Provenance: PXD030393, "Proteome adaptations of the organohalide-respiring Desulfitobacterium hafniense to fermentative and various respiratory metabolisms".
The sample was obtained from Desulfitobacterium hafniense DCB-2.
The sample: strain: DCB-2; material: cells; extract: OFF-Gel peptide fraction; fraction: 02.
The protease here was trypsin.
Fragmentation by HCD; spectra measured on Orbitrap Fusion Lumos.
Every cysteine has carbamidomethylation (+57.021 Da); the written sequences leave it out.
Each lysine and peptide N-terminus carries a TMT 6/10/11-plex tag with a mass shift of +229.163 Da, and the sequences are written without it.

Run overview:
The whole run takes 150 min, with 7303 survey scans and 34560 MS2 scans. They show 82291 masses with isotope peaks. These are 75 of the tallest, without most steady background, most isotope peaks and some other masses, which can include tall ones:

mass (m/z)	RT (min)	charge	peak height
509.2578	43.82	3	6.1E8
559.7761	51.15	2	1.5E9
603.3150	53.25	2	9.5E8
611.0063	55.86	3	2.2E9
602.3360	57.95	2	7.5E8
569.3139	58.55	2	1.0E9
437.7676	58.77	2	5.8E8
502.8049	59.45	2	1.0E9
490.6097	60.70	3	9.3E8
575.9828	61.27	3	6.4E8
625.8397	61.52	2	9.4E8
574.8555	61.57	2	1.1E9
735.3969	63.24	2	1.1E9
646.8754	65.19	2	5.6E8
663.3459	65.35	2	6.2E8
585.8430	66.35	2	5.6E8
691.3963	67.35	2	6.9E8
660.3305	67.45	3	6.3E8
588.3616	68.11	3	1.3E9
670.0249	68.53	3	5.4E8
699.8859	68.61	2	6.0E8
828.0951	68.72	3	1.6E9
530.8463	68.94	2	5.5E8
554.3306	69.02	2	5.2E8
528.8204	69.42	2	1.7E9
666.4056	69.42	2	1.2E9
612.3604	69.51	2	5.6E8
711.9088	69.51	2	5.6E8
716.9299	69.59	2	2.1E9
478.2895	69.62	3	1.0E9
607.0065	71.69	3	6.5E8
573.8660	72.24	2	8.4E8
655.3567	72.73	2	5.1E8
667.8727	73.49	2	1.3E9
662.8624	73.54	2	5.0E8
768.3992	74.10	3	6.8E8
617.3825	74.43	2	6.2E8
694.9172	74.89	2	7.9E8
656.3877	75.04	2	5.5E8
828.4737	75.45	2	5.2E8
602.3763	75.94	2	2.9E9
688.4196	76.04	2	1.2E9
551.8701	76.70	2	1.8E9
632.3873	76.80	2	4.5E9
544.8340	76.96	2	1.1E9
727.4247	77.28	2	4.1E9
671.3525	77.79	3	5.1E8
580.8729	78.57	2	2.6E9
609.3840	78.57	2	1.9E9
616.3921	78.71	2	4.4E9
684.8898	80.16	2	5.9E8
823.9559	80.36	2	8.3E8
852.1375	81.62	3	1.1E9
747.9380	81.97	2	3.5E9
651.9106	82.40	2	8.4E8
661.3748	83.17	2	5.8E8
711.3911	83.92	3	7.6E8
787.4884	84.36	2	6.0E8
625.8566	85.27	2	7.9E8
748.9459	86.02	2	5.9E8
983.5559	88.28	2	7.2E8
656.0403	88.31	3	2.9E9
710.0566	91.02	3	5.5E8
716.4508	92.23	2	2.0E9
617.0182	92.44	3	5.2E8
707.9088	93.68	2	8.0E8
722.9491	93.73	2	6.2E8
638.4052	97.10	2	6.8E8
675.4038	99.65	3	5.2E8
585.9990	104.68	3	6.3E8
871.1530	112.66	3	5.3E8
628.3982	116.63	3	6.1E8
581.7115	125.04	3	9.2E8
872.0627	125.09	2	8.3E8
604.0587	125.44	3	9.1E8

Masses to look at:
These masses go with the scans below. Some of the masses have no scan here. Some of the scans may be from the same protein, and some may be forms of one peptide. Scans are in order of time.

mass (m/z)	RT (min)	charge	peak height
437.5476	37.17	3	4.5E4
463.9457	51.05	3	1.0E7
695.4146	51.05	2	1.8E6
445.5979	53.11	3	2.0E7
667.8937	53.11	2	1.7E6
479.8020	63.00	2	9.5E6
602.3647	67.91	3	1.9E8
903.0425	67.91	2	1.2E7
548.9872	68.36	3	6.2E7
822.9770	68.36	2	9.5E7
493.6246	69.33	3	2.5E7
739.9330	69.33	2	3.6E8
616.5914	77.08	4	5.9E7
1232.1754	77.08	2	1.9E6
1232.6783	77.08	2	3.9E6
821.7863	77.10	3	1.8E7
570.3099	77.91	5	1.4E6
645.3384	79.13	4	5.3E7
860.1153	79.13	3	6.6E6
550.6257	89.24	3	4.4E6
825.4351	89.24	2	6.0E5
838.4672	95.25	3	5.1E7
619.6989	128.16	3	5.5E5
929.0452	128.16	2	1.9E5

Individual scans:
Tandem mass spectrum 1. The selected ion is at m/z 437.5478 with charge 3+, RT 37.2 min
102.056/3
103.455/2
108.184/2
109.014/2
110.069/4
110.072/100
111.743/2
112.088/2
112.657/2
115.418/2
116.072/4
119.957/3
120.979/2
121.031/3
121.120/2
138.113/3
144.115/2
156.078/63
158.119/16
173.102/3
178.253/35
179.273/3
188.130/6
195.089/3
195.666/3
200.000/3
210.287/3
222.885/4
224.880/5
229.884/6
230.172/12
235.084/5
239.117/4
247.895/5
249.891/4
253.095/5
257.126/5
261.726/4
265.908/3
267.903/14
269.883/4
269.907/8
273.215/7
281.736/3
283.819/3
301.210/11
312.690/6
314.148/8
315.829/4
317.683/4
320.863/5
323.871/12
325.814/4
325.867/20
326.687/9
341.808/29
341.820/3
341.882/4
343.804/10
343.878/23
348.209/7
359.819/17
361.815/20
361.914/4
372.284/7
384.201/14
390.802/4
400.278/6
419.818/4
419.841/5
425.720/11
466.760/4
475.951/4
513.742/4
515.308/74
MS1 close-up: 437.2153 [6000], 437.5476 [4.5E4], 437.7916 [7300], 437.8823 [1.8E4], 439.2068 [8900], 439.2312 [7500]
Ranking:
- AVDHDTEGTH | 0.99
Labelled peaks: [(102.056, "E immonium"), (110.072, "H immonium"), (156.078, "y1"), (230.172, "whole tag"), (239.117, "y2-H2O"), (253.095, "int(DH)"), (257.126, "y2"), (273.215, "a1"), (301.210, "b1"), (314.148, "y3"), (317.683, "b4-H2O 2+"), (326.687, "b4 2+"), (372.284, "a2"), (384.201, "b5 2+"), (400.278, "b2"), (425.720, "b6-H2O 2+"), (515.308, "b3")]

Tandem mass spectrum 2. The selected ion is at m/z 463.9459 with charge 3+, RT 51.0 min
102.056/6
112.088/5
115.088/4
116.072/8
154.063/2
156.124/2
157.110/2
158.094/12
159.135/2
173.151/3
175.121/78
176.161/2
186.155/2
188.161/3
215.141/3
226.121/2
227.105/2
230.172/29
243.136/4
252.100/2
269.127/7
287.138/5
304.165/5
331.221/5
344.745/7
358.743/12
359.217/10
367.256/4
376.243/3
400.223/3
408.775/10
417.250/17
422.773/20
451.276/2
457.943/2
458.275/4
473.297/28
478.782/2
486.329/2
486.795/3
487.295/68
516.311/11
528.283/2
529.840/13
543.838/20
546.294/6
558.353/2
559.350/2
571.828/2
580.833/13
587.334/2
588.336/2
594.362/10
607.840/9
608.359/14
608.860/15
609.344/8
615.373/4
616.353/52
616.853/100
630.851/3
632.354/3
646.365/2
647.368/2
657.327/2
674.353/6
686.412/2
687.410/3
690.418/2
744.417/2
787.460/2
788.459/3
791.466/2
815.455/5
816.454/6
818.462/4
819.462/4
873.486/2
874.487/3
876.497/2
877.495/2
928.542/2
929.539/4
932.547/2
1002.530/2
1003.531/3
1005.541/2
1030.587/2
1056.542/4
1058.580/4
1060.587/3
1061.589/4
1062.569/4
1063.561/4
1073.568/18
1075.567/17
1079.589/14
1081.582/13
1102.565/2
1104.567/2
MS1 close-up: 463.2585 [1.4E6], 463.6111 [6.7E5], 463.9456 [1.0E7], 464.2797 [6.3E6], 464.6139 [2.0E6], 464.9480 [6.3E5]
Ranking:
- EKQELER | 0.99
Labelled peaks: [(102.056, "E immonium"), (112.088, "R-NH3 immonium"), (157.110, "y1-H2O"), (158.094, "y1-NH3"), (175.121, "y1"), (230.172, "whole tag"), (287.138, "y2-NH3"), (304.165, "y2"), (331.221, "a1"), (358.743, "b2 2+"), (359.217, "b1"), (400.223, "y3-NH3"), (417.250, "y3"), (422.773, "b3 2+"), (457.943, "parent-H2O 3+"), (458.275, "parent-NH3 3+"), (478.782, "b4-NH3 2+"), (487.295, "b4 2+"), (516.311, "y6 2+"), (528.283, "y4-H2O"), (543.838, "b5 2+"), (546.294, "y4"), (608.359, "b6 2+"), (608.860, "b6 2+ isotope"), (615.373, "int(KQE)"), (657.327, "y5-NH3"), (674.353, "y5")]

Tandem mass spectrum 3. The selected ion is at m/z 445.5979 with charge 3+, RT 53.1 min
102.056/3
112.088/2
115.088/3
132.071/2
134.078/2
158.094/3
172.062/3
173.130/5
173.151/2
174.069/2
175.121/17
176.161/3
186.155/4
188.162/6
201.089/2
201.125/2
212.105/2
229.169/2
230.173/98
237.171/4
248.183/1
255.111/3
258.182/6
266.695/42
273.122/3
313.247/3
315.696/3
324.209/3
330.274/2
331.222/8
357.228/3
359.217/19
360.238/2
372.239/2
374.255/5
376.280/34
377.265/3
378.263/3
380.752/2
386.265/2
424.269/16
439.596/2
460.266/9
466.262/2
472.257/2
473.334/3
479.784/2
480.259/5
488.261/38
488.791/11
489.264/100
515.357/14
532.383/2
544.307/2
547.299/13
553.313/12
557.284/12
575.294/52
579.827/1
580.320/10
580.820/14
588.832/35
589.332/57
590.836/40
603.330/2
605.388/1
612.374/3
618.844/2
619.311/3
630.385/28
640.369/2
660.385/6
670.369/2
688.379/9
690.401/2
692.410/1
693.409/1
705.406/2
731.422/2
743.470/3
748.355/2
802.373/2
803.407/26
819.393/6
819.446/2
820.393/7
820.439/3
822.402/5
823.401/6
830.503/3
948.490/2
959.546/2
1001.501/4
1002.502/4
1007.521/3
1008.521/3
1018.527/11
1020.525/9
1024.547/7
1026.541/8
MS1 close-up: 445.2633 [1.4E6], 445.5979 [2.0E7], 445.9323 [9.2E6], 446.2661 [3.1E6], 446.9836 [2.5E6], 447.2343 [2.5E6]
Ranking:
- EESLDRK | 0.99
Labelled peaks: [(102.056, "E immonium"), (112.088, "R-NH3 immonium"), (230.173, "whole tag"), (258.182, "y2-NH3 2+"), (266.695, "y2 2+"), (315.696, "y3-NH3 2+"), (324.209, "y3 2+"), (331.222, "a1"), (359.217, "b1"), (372.239, "y4-NH3 2+"), (376.280, "y1"), (380.752, "y4 2+"), (424.269, "y5 2+"), (439.596, "parent-H2O 3+"), (460.266, "a2"), (472.257, "int(SLDR)"), (479.784, "y6-H2O 2+"), (480.259, "b6 2+"), (488.261, "b2"), (488.791, "y6 2+"), (515.357, "y2-NH3"), (532.383, "y2"), (547.299, "a3"), (557.284, "b3-H2O"), (575.294, "b3"), (630.385, "y3-NH3"), (660.385, "a4"), (670.369, "b4-H2O"), (688.379, "b4"), (743.470, "y4-NH3"), (803.407, "b5"), (830.503, "y5-NH3"), (959.546, "y6-NH3")]

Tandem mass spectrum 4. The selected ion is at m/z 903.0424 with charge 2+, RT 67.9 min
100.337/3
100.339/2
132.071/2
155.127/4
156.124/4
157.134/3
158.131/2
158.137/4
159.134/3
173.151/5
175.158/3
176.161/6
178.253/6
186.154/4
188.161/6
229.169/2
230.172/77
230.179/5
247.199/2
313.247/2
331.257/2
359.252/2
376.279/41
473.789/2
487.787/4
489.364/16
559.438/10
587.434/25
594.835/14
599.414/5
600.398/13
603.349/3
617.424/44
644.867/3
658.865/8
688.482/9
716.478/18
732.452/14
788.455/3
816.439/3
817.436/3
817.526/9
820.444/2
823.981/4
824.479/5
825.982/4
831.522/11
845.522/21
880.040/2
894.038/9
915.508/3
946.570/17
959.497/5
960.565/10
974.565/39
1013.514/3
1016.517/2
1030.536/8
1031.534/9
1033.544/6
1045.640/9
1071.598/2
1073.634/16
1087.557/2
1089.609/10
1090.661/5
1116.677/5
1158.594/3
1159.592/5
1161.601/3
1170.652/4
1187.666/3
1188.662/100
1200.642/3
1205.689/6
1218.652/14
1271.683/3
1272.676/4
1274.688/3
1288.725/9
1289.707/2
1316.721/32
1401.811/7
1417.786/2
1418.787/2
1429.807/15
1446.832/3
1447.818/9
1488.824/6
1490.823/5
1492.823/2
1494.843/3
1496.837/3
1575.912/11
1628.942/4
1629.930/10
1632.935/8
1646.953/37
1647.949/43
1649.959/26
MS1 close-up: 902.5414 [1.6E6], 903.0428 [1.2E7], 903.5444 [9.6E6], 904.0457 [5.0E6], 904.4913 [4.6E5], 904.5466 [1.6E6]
Ranking:
- KEEEVDQLK | 0.99
Labelled peaks: [(230.172, "whole tag"), (359.252, "y1-NH3"), (376.279, "y1"), (487.787, "b4 2+"), (489.364, "y2"), (559.438, "a1"), (587.434, "b1"), (594.835, "b6 2+"), (599.414, "y3-H2O"), (600.398, "y3-NH3"), (617.424, "y3"), (658.865, "b7 2+"), (688.482, "a2"), (716.478, "b2"), (732.452, "y4"), (817.526, "a3"), (831.522, "y5"), (845.522, "b3"), (894.038, "parent-H2O 2+"), (946.570, "a4"), (960.565, "y6"), (974.565, "b4"), (1045.640, "a5"), (1071.598, "y7-H2O"), (1073.634, "b5"), (1089.609, "y7"), (1170.652, "b6-H2O"), (1188.662, "b6"), (1200.642, "y8-H2O"), (1218.652, "y8"), (1288.725, "a7"), (1316.721, "b7"), (1401.811, "a8"), (1429.807, "b8")]

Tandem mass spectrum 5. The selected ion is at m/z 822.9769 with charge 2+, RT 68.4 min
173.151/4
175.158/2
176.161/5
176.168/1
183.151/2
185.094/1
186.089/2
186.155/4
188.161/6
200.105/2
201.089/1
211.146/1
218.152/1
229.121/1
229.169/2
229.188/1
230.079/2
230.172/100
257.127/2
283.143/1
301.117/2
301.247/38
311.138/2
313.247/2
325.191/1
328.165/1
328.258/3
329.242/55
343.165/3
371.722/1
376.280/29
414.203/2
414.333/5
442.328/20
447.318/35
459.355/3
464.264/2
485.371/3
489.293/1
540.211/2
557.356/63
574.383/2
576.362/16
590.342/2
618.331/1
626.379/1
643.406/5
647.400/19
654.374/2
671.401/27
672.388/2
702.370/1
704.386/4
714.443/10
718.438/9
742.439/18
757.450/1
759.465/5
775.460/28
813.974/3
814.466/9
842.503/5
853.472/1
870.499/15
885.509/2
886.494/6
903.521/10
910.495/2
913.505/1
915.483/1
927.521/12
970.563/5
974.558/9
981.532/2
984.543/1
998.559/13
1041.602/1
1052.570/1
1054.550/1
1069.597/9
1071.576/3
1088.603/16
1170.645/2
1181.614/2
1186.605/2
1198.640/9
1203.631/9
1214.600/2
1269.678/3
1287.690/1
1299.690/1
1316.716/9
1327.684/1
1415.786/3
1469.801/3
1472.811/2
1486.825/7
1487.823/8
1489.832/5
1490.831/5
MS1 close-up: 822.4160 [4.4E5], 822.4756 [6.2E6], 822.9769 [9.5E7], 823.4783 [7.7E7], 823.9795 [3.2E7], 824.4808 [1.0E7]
Ranking:
- VIDNAQGAAEAK | 0.99
Labelled peaks: [(186.089, "int(NA)"), (200.105, "int(AQ)"), (201.089, "int(AE)"), (229.121, "int(ID)"), (230.079, "int(DN)"), (230.172, "whole tag"), (257.127, "int(AQG)"), (301.117, "int(DNA)"), (301.247, "a1"), (328.165, "int(AQGA)"), (329.242, "b1"), (343.165, "int(IDN)"), (376.280, "y1"), (414.203, "int(IDNA)"), (414.333, "a2"), (442.328, "b2"), (447.318, "y2"), (557.356, "b3"), (576.362, "y3"), (643.406, "a4"), (647.400, "y4"), (654.374, "b4-NH3"), (671.401, "b4"), (714.443, "a5"), (718.438, "y5"), (742.439, "b5"), (757.450, "y6-H2O"), (775.460, "y6"), (813.974, "parent-H2O 2+"), (814.466, "parent-NH3 2+"), (842.503, "a6"), (853.472, "b6-NH3"), (870.499, "b6"), (885.509, "y7-H2O"), (886.494, "y7-NH3"), (903.521, "y7"), (910.495, "b7-NH3"), (927.521, "b7"), (970.563, "a8"), (974.558, "y8"), (981.532, "b8-NH3"), (998.559, "b8"), (1041.602, "a9"), (1052.570, "b9-NH3"), (1069.597, "b9"), (1071.576, "y9-NH3"), (1088.603, "y9"), (1170.645, "a10"), (1181.614, "b10-NH3"), (1186.605, "y10-NH3"), (1198.640, "b10"), (1203.631, "y10"), (1269.678, "b11"), (1299.690, "y11-NH3"), (1316.716, "y11")]

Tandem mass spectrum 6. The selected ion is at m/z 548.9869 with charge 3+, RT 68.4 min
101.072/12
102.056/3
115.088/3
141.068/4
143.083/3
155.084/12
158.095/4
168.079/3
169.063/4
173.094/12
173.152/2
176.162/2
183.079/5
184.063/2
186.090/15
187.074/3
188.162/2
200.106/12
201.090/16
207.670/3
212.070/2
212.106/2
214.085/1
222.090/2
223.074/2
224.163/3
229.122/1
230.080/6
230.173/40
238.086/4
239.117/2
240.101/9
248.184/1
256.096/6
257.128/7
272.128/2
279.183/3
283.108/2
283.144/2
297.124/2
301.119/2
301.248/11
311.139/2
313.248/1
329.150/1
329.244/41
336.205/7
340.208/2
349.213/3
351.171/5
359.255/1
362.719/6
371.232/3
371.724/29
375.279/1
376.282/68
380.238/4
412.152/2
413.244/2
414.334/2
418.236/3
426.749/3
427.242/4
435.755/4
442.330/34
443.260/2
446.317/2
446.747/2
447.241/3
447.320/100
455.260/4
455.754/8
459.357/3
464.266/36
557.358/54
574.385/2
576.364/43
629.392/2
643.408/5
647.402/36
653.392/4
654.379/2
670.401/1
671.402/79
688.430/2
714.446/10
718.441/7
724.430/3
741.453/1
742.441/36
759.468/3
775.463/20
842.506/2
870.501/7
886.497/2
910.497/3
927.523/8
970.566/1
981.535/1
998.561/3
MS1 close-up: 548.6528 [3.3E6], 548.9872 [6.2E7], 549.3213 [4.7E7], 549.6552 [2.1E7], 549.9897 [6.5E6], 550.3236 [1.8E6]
The same neutral mass as scan 5, in a different charge state and at about the same time. The peaks in common include scan 5's b7, b8, y1, y2, y3, y4, y5 and y6.
Ranking:
- VIDNAQGAAEAK | 0.99
Labelled peaks: [(101.072, "Q immonium"), (102.056, "E immonium"), (115.088, "int(AA-CO)"), (143.083, "int(AA)"), (158.095, "int(NA-CO)"), (173.094, "int(AE-CO)"), (183.079, "int(AE-H2O)"), (186.090, "int(NA)"), (200.106, "int(AQ)"), (201.090, "int(AE)"), (224.163, "y2 2+"), (229.122, "int(ID)"), (230.080, "int(DN)"), (230.173, "whole tag"), (257.128, "int(AQG)"), (272.128, "int(AAE)"), (301.119, "int(DNA)"), (301.248, "a1"), (329.150, "int(GAAE)"), (329.244, "b1"), (359.255, "y1-NH3"), (376.282, "y1"), (414.334, "a2"), (442.330, "b2"), (443.260, "y7-H2O 2+"), (447.320, "y2"), (557.358, "b3"), (576.364, "y3"), (629.392, "y4-H2O"), (643.408, "a4"), (647.402, "y4"), (653.392, "b4-H2O"), (654.379, "b4-NH3"), (671.402, "b4"), (714.446, "a5"), (718.441, "y5"), (724.430, "b5-H2O"), (742.441, "b5"), (775.463, "y6"), (842.506, "a6"), (870.501, "b6"), (886.497, "y7-NH3"), (910.497, "b7-NH3"), (927.523, "b7"), (970.566, "a8"), (981.535, "b8-NH3"), (998.561, "b8")]

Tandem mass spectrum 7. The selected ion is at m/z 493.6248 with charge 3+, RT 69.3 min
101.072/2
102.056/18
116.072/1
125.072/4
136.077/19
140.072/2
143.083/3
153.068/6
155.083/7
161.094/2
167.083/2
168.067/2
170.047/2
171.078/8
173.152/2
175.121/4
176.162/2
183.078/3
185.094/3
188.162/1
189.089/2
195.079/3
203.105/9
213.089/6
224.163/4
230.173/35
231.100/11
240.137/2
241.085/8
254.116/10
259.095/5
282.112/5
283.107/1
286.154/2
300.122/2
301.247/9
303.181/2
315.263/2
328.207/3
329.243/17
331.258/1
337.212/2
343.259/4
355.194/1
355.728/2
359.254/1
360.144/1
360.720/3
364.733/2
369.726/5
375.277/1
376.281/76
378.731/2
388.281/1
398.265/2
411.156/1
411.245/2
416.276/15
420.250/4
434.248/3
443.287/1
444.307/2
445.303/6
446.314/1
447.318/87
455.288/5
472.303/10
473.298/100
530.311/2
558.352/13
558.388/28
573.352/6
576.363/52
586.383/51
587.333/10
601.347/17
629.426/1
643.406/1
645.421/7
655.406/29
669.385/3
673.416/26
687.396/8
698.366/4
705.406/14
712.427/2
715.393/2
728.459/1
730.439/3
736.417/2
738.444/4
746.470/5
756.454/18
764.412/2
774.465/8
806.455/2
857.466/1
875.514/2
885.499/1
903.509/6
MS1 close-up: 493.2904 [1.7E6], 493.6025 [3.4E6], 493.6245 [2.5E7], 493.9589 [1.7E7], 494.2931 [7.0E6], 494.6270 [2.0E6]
Ranking:
- VSGLSTEEAK | 0.99
Labelled peaks: [(102.056, "E immonium"), (161.094, "int(ST-CO)"), (171.078, "int(ST-H2O)"), (189.089, "int(ST)"), (203.105, "int(TE-CO)"), (213.089, "int(TE-H2O)"), (224.163, "y2 2+"), (230.173, "whole tag"), (231.100, "int(TE)"), (241.085, "int(EE-H2O)"), (259.095, "int(EE)"), (301.247, "a1"), (329.243, "b1"), (359.254, "y1-NH3"), (360.144, "int(TEE)"), (376.281, "y1"), (388.281, "a2"), (398.265, "b2-H2O"), (416.276, "b2"), (445.303, "a3"), (447.318, "y2"), (455.288, "b3-H2O"), (473.298, "b3"), (558.352, "y3-H2O"), (558.388, "a4"), (576.363, "y3"), (586.383, "b4"), (645.421, "a5"), (655.406, "b5-H2O"), (673.416, "b5"), (687.396, "y4-H2O"), (705.406, "y4"), (746.470, "a6"), (756.454, "b6-H2O"), (774.465, "b6"), (806.455, "y5"), (875.514, "a7"), (885.499, "b7-H2O"), (903.509, "b7")]

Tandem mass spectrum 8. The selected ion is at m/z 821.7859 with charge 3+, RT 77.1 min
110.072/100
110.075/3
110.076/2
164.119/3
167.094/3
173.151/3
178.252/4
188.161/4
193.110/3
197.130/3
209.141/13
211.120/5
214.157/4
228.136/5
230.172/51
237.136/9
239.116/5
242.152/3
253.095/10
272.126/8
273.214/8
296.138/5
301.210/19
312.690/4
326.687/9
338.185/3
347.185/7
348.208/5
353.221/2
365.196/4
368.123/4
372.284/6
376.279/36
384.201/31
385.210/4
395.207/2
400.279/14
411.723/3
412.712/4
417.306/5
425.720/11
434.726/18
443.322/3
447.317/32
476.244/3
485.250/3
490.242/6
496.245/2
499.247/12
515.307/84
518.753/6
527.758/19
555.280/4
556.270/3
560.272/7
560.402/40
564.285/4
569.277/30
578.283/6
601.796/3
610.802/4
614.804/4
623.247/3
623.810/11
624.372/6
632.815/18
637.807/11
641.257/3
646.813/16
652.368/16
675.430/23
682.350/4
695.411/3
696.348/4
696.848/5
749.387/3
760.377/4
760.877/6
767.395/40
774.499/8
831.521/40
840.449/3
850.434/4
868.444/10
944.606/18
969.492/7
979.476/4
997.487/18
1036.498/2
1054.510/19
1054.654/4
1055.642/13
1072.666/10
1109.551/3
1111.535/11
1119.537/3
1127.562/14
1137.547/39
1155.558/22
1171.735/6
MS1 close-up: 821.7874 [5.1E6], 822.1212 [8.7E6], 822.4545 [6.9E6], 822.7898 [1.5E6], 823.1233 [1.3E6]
Relative to scan 1, this peptide measures about 1152.71 Da heavier. Shared peaks include scan 1's b1, b2, b3, b4 2+ and b5 2+.
Ranking:
- AVDHDTEGTHVQIGVDLAK | 0.99
Labelled peaks: [(110.072, "H immonium"), (209.141, "int(HV-CO)"), (211.120, "int(TH-CO)"), (214.157, "int(QI-CO)"), (228.136, "int(VQ)"), (230.172, "whole tag"), (237.136, "int(HV)"), (239.116, "int(TH)"), (242.152, "int(QI)"), (253.095, "int(DH)"), (272.126, "int(GVD)"), (273.214, "a1"), (296.138, "int(GTH)"), (301.210, "b1"), (326.687, "b4 2+"), (338.185, "int(THV)"), (365.196, "int(HVQ)"), (368.123, "int(DHD)"), (372.284, "a2"), (376.279, "y1"), (384.201, "b5 2+"), (385.210, "int(IGVD)"), (395.207, "int(GTHV)"), (400.279, "b2"), (425.720, "b6-H2O 2+"), (434.726, "b6 2+"), (447.317, "y2"), (490.242, "b7-H2O 2+"), (499.247, "b7 2+"), (515.307, "b3"), (518.753, "b8-H2O 2+"), (527.758, "b8 2+"), (560.402, "y3"), (569.277, "b9-H2O 2+"), (578.283, "b9 2+"), (624.372, "a4"), (637.807, "b10-H2O 2+"), (646.813, "b10 2+"), (652.368, "b4"), (675.430, "y4"), (696.348, "b11 2+"), (696.848, "b11 2+ isotope"), (749.387, "b5-H2O"), (760.377, "b12 2+"), (760.877, "b12 2+ isotope"), (767.395, "b5"), (774.499, "y5"), (831.521, "y6"), (840.449, "a6"), (850.434, "b6-H2O"), (868.444, "b6"), (944.606, "y7"), (969.492, "a7"), (979.476, "b7-H2O"), (997.487, "b7"), (1036.498, "b8-H2O"), (1054.510, "b8"), (1054.654, "y8-H2O"), (1055.642, "y8-NH3"), (1072.666, "y8"), (1127.562, "a9"), (1137.547, "b9-H2O"), (1155.558, "b9"), (1171.735, "y9")]

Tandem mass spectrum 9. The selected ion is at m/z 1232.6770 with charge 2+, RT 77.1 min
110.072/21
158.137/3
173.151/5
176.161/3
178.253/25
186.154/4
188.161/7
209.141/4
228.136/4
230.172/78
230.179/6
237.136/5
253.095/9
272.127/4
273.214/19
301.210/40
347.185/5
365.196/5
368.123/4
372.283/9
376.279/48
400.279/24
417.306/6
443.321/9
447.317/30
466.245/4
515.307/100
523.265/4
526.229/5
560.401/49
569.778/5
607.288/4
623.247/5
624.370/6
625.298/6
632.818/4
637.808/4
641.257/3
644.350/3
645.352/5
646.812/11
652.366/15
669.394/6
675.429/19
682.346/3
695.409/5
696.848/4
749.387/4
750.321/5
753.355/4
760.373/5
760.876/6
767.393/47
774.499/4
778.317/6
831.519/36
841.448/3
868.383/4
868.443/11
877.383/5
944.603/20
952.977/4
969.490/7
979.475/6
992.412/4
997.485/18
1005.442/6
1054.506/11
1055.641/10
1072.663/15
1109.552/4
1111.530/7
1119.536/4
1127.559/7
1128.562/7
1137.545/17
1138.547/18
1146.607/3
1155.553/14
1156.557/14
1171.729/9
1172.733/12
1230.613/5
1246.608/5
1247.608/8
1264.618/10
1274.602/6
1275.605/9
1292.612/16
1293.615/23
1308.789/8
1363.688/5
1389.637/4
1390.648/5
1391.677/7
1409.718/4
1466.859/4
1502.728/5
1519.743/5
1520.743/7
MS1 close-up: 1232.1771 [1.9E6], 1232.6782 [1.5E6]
Ranking:
- AVDHDTEGTHVQIGVDLAK selected as M+1 | 0.99
Labelled peaks: [(110.072, "H immonium"), (209.141, "int(HV-CO)"), (228.136, "int(VQ)"), (230.172, "whole tag"), (237.136, "int(HV)"), (253.095, "int(DH)"), (272.127, "int(GVD)"), (273.214, "a1"), (301.210, "b1"), (365.196, "int(HVQ)"), (368.123, "int(DHD)"), (372.283, "a2"), (376.279, "y1"), (400.279, "b2"), (447.317, "y2"), (466.245, "int(THVQ)"), (515.307, "b3"), (560.401, "y3"), (624.370, "a4"), (637.808, "b10-H2O 2+"), (646.812, "b10 2+"), (652.366, "b4"), (675.429, "y4"), (749.387, "b5-H2O"), (760.373, "b12 2+"), (760.876, "b12 2+ isotope"), (767.393, "b5"), (774.499, "y5"), (831.519, "y6"), (868.443, "b6"), (944.603, "y7"), (969.490, "a7"), (979.475, "b7-H2O"), (997.485, "b7"), (1054.506, "b8"), (1055.641, "y8-NH3"), (1072.663, "y8"), (1127.559, "a9"), (1128.562, "a9 isotope"), (1137.545, "b9-H2O"), (1138.547, "b9-H2O isotope"), (1155.553, "b9"), (1156.557, "b9 isotope"), (1171.729, "y9"), (1172.733, "y9 isotope"), (1264.618, "a10"), (1274.602, "b10-H2O"), (1275.605, "b10-H2O isotope"), (1292.612, "b10"), (1293.615, "b10 isotope"), (1308.789, "y10"), (1363.688, "a11"), (1391.677, "b11"), (1466.859, "y12"), (1502.728, "b12-NH3"), (1519.743, "b12"), (1520.743, "b12 isotope")]

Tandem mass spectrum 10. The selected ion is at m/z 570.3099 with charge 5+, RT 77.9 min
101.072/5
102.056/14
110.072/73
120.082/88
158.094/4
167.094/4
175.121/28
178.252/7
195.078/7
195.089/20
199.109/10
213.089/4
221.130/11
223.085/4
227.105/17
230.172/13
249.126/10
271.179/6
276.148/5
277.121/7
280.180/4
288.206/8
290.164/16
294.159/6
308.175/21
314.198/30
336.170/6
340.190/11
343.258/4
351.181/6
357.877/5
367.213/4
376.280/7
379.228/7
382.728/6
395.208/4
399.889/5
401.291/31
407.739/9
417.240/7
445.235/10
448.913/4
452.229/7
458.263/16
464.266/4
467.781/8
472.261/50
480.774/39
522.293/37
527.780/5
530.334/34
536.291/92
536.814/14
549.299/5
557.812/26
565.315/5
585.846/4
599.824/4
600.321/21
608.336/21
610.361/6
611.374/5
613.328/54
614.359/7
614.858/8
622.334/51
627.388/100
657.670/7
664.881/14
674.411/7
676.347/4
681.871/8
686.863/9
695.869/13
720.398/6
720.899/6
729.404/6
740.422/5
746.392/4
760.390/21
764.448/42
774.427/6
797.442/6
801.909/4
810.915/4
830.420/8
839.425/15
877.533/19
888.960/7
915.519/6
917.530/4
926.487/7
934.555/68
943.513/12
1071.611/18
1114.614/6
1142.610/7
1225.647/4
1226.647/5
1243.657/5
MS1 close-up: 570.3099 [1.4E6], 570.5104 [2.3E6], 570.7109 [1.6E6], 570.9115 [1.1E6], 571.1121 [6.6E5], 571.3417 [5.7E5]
Ranking:
- IREEGEQATFETGVHGLHPEIIR | 0.99
Labelled peaks: [(101.072, "Q immonium"), (102.056, "E immonium"), (110.072, "H immonium"), (120.082, "F immonium"), (158.094, "y1-NH3"), (167.094, "int(HG-CO)"), (175.121, "y1"), (195.089, "int(HG)"), (199.109, "int(PE-CO)"), (221.130, "int(TF-CO)"), (227.105, "int(PE)"), (230.172, "whole tag"), (249.126, "int(TF)"), (271.179, "y2-NH3"), (277.121, "int(FE)"), (288.206, "y2"), (294.159, "int(GVH)"), (308.175, "int(HGL)"), (314.198, "y5 2+"), (340.190, "int(PEI)"), (343.258, "b1"), (351.181, "int(GVHG)"), (357.877, "y9 3+"), (379.228, "b4 2+"), (382.728, "y6 2+"), (395.208, "int(TGVH)"), (401.291, "y3"), (407.739, "b5 2+"), (445.235, "int(HGLH)"), (467.781, "y8 2+"), (472.261, "b6 2+"), (527.780, "b7-NH3 2+"), (530.334, "y4"), (536.291, "b7 2+"), (585.846, "y10 2+"), (610.361, "y5-NH3"), (611.374, "b3-NH3"), (613.328, "b9-H2O 2+"), (614.359, "y11 2+"), (614.858, "y11 2+ isotope"), (622.334, "b9 2+"), (627.388, "y5"), (657.670, "b16 3+"), (664.881, "y12 2+"), (686.863, "b10-H2O 2+"), (695.869, "b10 2+"), (720.398, "y13-H2O 2+"), (720.899, "y13-H2O 2+ isotope"), (729.404, "y13 2+"), (740.422, "b4-NH3"), (760.390, "b11 2+"), (764.448, "y6"), (797.442, "b5-NH3"), (801.909, "b12-H2O 2+"), (810.915, "b12 2+"), (830.420, "b13-H2O 2+"), (839.425, "b13 2+"), (877.533, "y7"), (888.960, "b14 2+"), (915.519, "a6"), (917.530, "y8-NH3"), (926.487, "b6-NH3"), (934.555, "y8"), (943.513, "b6"), (1071.611, "y9"), (1114.614, "a8"), (1142.610, "b8"), (1225.647, "b9-H2O"), (1226.647, "b9-H2O isotope"), (1243.657, "b9")]

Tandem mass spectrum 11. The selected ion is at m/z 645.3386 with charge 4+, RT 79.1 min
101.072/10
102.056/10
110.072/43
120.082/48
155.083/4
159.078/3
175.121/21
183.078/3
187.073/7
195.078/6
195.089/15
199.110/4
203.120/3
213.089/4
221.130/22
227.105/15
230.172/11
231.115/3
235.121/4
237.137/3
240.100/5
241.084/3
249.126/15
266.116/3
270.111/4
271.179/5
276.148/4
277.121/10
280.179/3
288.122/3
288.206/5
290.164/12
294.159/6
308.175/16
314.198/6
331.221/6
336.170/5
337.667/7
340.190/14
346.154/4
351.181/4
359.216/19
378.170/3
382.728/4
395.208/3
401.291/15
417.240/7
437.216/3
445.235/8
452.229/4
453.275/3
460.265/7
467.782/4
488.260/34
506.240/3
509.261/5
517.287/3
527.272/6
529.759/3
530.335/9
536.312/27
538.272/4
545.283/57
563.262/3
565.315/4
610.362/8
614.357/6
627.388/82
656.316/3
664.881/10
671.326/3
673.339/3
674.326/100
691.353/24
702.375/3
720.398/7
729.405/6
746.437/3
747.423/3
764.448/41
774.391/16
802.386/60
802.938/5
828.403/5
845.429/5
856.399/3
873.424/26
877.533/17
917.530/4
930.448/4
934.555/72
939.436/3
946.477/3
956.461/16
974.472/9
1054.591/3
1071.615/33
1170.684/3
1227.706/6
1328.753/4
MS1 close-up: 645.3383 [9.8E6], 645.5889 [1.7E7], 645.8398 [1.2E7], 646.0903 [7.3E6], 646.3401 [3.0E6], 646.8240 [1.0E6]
Compared with scan 10, the neutral mass is about 269.19 Da lighter. Shared peaks include that scan's y6 2+, y7, y8, y8 2+, y9, y11 2+, y12 2+ and y13 2+. Shifted by that mass: scan 10's b6 to 674.326 (b4 here), b8 to 873.424 (b6 here), b9 to 974.472 (b7 here).
Ranking:
- EEGEQATFETGVHGLHPEIIR | 0.99
Labelled peaks: [(101.072, "Q immonium"), (102.056, "E immonium"), (110.072, "H immonium"), (120.082, "F immonium"), (159.078, "int(TG)"), (175.121, "y1"), (187.073, "int(EG)"), (195.089, "int(HG)"), (199.110, "int(PE-CO)"), (221.130, "int(TF-CO)"), (227.105, "int(PE)"), (230.172, "whole tag"), (231.115, "int(TF-H2O)"), (235.121, "int(HP)"), (237.137, "int(VH)"), (249.126, "int(TF)"), (270.111, "int(ETG-H2O)"), (271.179, "y2-NH3"), (277.121, "int(FE)"), (288.122, "int(ETG)"), (288.206, "y2"), (294.159, "int(GVH)"), (308.175, "int(HGL)"), (314.198, "y5 2+"), (331.221, "a1"), (340.190, "int(PEI)"), (351.181, "int(GVHG)"), (359.216, "b1"), (378.170, "int(TFE)"), (382.728, "y6 2+"), (395.208, "int(TGVH)"), (401.291, "y3"), (445.235, "int(HGLH)"), (453.275, "int(PEII)"), (460.265, "a2"), (467.782, "y8 2+"), (488.260, "b2"), (517.287, "a3"), (527.272, "b3-H2O"), (530.335, "y4"), (536.312, "y9 2+"), (545.283, "b3"), (610.362, "y5-NH3"), (614.357, "y11 2+"), (627.388, "y5"), (656.316, "b4-H2O"), (664.881, "y12 2+"), (674.326, "b4"), (720.398, "y13-H2O 2+"), (729.405, "y13 2+"), (746.437, "y6-H2O"), (747.423, "y6-NH3"), (764.448, "y6"), (774.391, "a5"), (802.386, "b5"), (802.938, "y14 2+"), (845.429, "a6"), (856.399, "b6-NH3"), (873.424, "b6"), (877.533, "y7"), (917.530, "y8-NH3"), (934.555, "y8"), (946.477, "a7"), (956.461, "b7-H2O"), (974.472, "b7"), (1054.591, "y9-NH3"), (1071.615, "y9"), (1170.684, "y10"), (1227.706, "y11"), (1328.753, "y12")]

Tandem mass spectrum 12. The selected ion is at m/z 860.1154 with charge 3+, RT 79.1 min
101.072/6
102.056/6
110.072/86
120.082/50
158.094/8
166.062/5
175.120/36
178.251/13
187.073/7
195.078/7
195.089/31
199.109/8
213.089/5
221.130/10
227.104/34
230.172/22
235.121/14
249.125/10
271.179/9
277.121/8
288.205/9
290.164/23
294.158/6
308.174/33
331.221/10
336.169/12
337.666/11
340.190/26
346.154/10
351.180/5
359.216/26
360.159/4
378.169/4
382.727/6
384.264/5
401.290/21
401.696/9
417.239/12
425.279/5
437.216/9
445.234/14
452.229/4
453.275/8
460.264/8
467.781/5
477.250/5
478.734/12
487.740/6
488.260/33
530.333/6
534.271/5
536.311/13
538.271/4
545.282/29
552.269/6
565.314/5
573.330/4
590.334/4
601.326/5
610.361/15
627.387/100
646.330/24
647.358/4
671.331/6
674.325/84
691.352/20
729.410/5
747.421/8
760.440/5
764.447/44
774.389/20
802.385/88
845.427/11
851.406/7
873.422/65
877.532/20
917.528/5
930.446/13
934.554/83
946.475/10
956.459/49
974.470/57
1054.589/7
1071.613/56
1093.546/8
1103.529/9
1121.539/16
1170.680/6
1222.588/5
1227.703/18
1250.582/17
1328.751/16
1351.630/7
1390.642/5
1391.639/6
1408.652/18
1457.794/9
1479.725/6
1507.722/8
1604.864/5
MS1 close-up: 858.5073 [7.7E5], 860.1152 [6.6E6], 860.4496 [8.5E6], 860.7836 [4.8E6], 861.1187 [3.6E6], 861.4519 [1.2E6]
Same neutral mass as scan 11, at another charge and at about the same time. Recurring here: that scan's y7, y8, y8 2+, y9, y9 2+, y10, y11 and y12.
Ranking:
- EEGEQATFETGVHGLHPEIIR | 0.99
Labelled peaks: [(101.072, "Q immonium"), (102.056, "E immonium"), (110.072, "H immonium"), (120.082, "F immonium"), (158.094, "y1-NH3"), (175.120, "y1"), (187.073, "int(EG)"), (195.089, "int(HG)"), (199.109, "int(PE-CO)"), (221.130, "int(TF-CO)"), (227.104, "int(PE)"), (230.172, "whole tag"), (235.121, "int(HP)"), (249.125, "int(TF)"), (271.179, "y2-NH3"), (277.121, "int(FE)"), (288.205, "y2"), (294.158, "int(GVH)"), (308.174, "int(HGL)"), (331.221, "a1"), (340.190, "int(PEI)"), (351.180, "int(GVHG)"), (359.216, "b1"), (360.159, "int(TFE-H2O)"), (378.169, "int(TFE)"), (382.727, "y6 2+"), (384.264, "y3-NH3"), (401.290, "y3"), (445.234, "int(HGLH)"), (453.275, "int(PEII)"), (460.264, "a2"), (467.781, "y8 2+"), (477.250, "int(LHPE)"), (488.260, "b2"), (530.333, "y4"), (536.311, "y9 2+"), (545.282, "b3"), (610.361, "y5-NH3"), (627.387, "y5"), (646.330, "a4"), (674.325, "b4"), (747.421, "y6-NH3"), (764.447, "y6"), (774.389, "a5"), (802.385, "b5"), (845.427, "a6"), (851.406, "b14 2+"), (873.422, "b6"), (877.532, "y7"), (917.528, "y8-NH3"), (934.554, "y8"), (946.475, "a7"), (956.459, "b7-H2O"), (974.470, "b7"), (1054.589, "y9-NH3"), (1071.613, "y9"), (1093.546, "a8"), (1103.529, "b8-H2O"), (1121.539, "b8"), (1170.680, "y10"), (1222.588, "a9"), (1227.703, "y11"), (1250.582, "b9"), (1328.751, "y12"), (1351.630, "b10"), (1390.642, "b11-H2O"), (1391.639, "b11-NH3"), (1408.652, "b11"), (1457.794, "y13"), (1479.725, "a12"), (1507.722, "b12"), (1604.864, "y14")]

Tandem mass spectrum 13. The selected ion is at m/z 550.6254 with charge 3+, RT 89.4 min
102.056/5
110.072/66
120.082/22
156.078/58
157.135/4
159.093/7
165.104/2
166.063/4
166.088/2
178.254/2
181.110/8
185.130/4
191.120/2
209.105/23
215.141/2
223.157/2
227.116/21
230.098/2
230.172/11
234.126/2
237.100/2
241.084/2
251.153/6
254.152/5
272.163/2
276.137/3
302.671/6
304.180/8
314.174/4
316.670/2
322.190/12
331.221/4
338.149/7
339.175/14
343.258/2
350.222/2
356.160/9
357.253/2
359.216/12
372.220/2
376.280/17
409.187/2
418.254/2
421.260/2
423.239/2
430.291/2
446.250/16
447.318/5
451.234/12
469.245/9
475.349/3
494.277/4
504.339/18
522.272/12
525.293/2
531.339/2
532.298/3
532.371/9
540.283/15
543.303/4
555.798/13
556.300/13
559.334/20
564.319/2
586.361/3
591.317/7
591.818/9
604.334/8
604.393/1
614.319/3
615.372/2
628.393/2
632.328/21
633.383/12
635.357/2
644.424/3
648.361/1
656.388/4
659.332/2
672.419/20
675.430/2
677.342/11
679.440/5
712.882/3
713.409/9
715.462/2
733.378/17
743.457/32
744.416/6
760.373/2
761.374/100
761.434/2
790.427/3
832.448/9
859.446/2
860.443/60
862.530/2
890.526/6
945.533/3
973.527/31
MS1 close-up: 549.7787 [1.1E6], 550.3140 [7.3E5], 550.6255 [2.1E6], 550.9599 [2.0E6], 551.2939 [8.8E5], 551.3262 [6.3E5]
Ranking:
- ESWEVIHAIEAH | 0.99
Labelled peaks: [(102.056, "E immonium"), (110.072, "H immonium"), (156.078, "y1"), (157.135, "int(AI-CO)"), (159.093, "W immonium"), (185.130, "int(AI)"), (209.105, "y2-H2O"), (223.157, "int(IH-CO)"), (227.116, "y2"), (230.172, "whole tag"), (251.153, "int(IH)"), (314.174, "int(AIE)"), (322.190, "int(IHA)"), (331.221, "a1"), (338.149, "y3-H2O"), (339.175, "y6 2+"), (350.222, "int(VIH)"), (356.160, "y3"), (359.216, "b1"), (418.254, "a2"), (421.260, "int(VIHA)"), (446.250, "b2"), (451.234, "y4-H2O"), (469.245, "y4"), (522.272, "y5-H2O"), (540.283, "y5"), (555.798, "b7 2+"), (556.300, "b7 2+ isotope"), (591.317, "b8 2+"), (591.818, "b8 2+ isotope"), (604.334, "a3"), (614.319, "b3-H2O"), (632.328, "b3"), (659.332, "y6-H2O"), (677.342, "y6"), (733.378, "a4"), (761.374, "b4"), (790.427, "y7"), (832.448, "a5"), (860.443, "b5"), (945.533, "a6"), (973.527, "b6")]

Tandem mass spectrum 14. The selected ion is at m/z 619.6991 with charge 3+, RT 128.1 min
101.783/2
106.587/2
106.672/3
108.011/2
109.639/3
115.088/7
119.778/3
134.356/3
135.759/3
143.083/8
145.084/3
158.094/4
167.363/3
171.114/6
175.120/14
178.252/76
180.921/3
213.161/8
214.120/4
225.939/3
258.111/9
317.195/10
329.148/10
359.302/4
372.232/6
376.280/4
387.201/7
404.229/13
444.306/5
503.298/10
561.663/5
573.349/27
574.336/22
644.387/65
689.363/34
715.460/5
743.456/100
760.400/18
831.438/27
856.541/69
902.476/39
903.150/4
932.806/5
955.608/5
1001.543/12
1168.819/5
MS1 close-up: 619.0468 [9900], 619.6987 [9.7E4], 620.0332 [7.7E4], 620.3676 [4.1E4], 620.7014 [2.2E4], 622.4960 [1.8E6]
Ranking:
- TIEAVLVAAADAVSAAR | 0.99
Labelled peaks: [(115.088, "int(AA-CO)"), (143.083, "int(AA)"), (158.094, "y1-NH3"), (171.114, "int(AV)"), (175.120, "y1"), (213.161, "int(VL)"), (214.120, "int(AAA)"), (258.111, "int(AAD)"), (317.195, "y3"), (329.148, "int(AAAD)"), (387.201, "y4-NH3"), (404.229, "y4"), (444.306, "b2"), (503.298, "y5"), (573.349, "b3"), (574.336, "y6"), (644.387, "b4"), (689.363, "y7"), (715.460, "a5"), (743.456, "b5"), (760.400, "y8"), (831.438, "y9"), (856.541, "b6"), (902.476, "y10"), (955.608, "b7"), (1001.543, "y11")]

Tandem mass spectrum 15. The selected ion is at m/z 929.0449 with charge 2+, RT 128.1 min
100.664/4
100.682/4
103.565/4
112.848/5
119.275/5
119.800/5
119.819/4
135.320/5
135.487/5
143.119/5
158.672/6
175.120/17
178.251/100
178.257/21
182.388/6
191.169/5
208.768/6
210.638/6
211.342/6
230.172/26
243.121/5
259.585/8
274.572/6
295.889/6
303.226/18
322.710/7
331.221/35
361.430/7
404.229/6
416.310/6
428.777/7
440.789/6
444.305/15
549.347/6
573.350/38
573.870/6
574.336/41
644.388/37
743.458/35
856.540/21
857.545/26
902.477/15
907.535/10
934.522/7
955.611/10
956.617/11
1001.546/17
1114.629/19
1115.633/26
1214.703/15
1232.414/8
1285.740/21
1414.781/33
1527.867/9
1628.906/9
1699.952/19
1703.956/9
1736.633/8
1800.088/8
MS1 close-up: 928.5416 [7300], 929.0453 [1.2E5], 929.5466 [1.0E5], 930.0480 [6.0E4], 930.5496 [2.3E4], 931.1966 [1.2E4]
Same neutral mass as scan 14, at another charge and at about the same time. The peaks in common include scan 14's b5, b6, b7, y1, y4, y6, y10 and y11.
Ranking:
- TIEAVLVAAADAVSAAR | 0.99
Labelled peaks: [(175.120, "y1"), (230.172, "whole tag"), (303.226, "a1"), (331.221, "b1"), (404.229, "y4"), (416.310, "a2"), (444.305, "b2"), (573.350, "b3"), (574.336, "y6"), (644.388, "b4"), (743.458, "b5"), (856.540, "b6"), (902.477, "y10"), (955.611, "b7"), (956.617, "b7 isotope"), (1001.546, "y11"), (1114.629, "y12"), (1115.633, "y12 isotope")]

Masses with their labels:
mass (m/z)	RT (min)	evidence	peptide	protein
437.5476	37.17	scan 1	AVDHDTEGTH	rny
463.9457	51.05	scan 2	EKQELER	rny
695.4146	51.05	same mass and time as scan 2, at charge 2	EKQELER	rny
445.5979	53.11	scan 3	EESLDRK	rny
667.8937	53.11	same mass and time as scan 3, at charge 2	EESLDRK	rny
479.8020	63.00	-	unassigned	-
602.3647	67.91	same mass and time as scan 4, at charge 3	KEEEVDQLK	rny
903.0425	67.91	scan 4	KEEEVDQLK	rny
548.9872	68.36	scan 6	VIDNAQGAAEAK	rny
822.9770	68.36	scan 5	VIDNAQGAAEAK	rny
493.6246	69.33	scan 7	VSGLSTEEAK	rny
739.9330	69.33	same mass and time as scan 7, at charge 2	VSGLSTEEAK	rny
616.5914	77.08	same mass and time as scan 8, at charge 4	AVDHDTEGTHVQIGVDLAK	rny
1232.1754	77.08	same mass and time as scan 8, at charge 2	AVDHDTEGTHVQIGVDLAK	rny
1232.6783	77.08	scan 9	AVDHDTEGTHVQIGVDLAK selected as M+1	rny
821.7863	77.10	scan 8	AVDHDTEGTHVQIGVDLAK	rny
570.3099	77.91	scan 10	IREEGEQATFETGVHGLHPEIIR	rny
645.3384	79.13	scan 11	EEGEQATFETGVHGLHPEIIR	rny
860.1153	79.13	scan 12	EEGEQATFETGVHGLHPEIIR	rny
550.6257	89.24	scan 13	ESWEVIHAIEAH	rny
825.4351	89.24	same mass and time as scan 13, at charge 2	ESWEVIHAIEAH	rny
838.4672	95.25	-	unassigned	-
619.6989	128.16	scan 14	TIEAVLVAAADAVSAAR	rny
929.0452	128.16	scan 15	TIEAVLVAAADAVSAAR	rny

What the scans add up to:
- Scans 1, 2, 3, 4, 5, 6, 7, 8, 9, 10, 11, 12, 13, 14 and 15: 11 peptides of Ribonuclease Y (rny, Q24W62). These scans cover residues 54-65, 106-112, 126-134, 144-160, 303-325, 377-395, 399-410 and 418-434 of its 524 residues.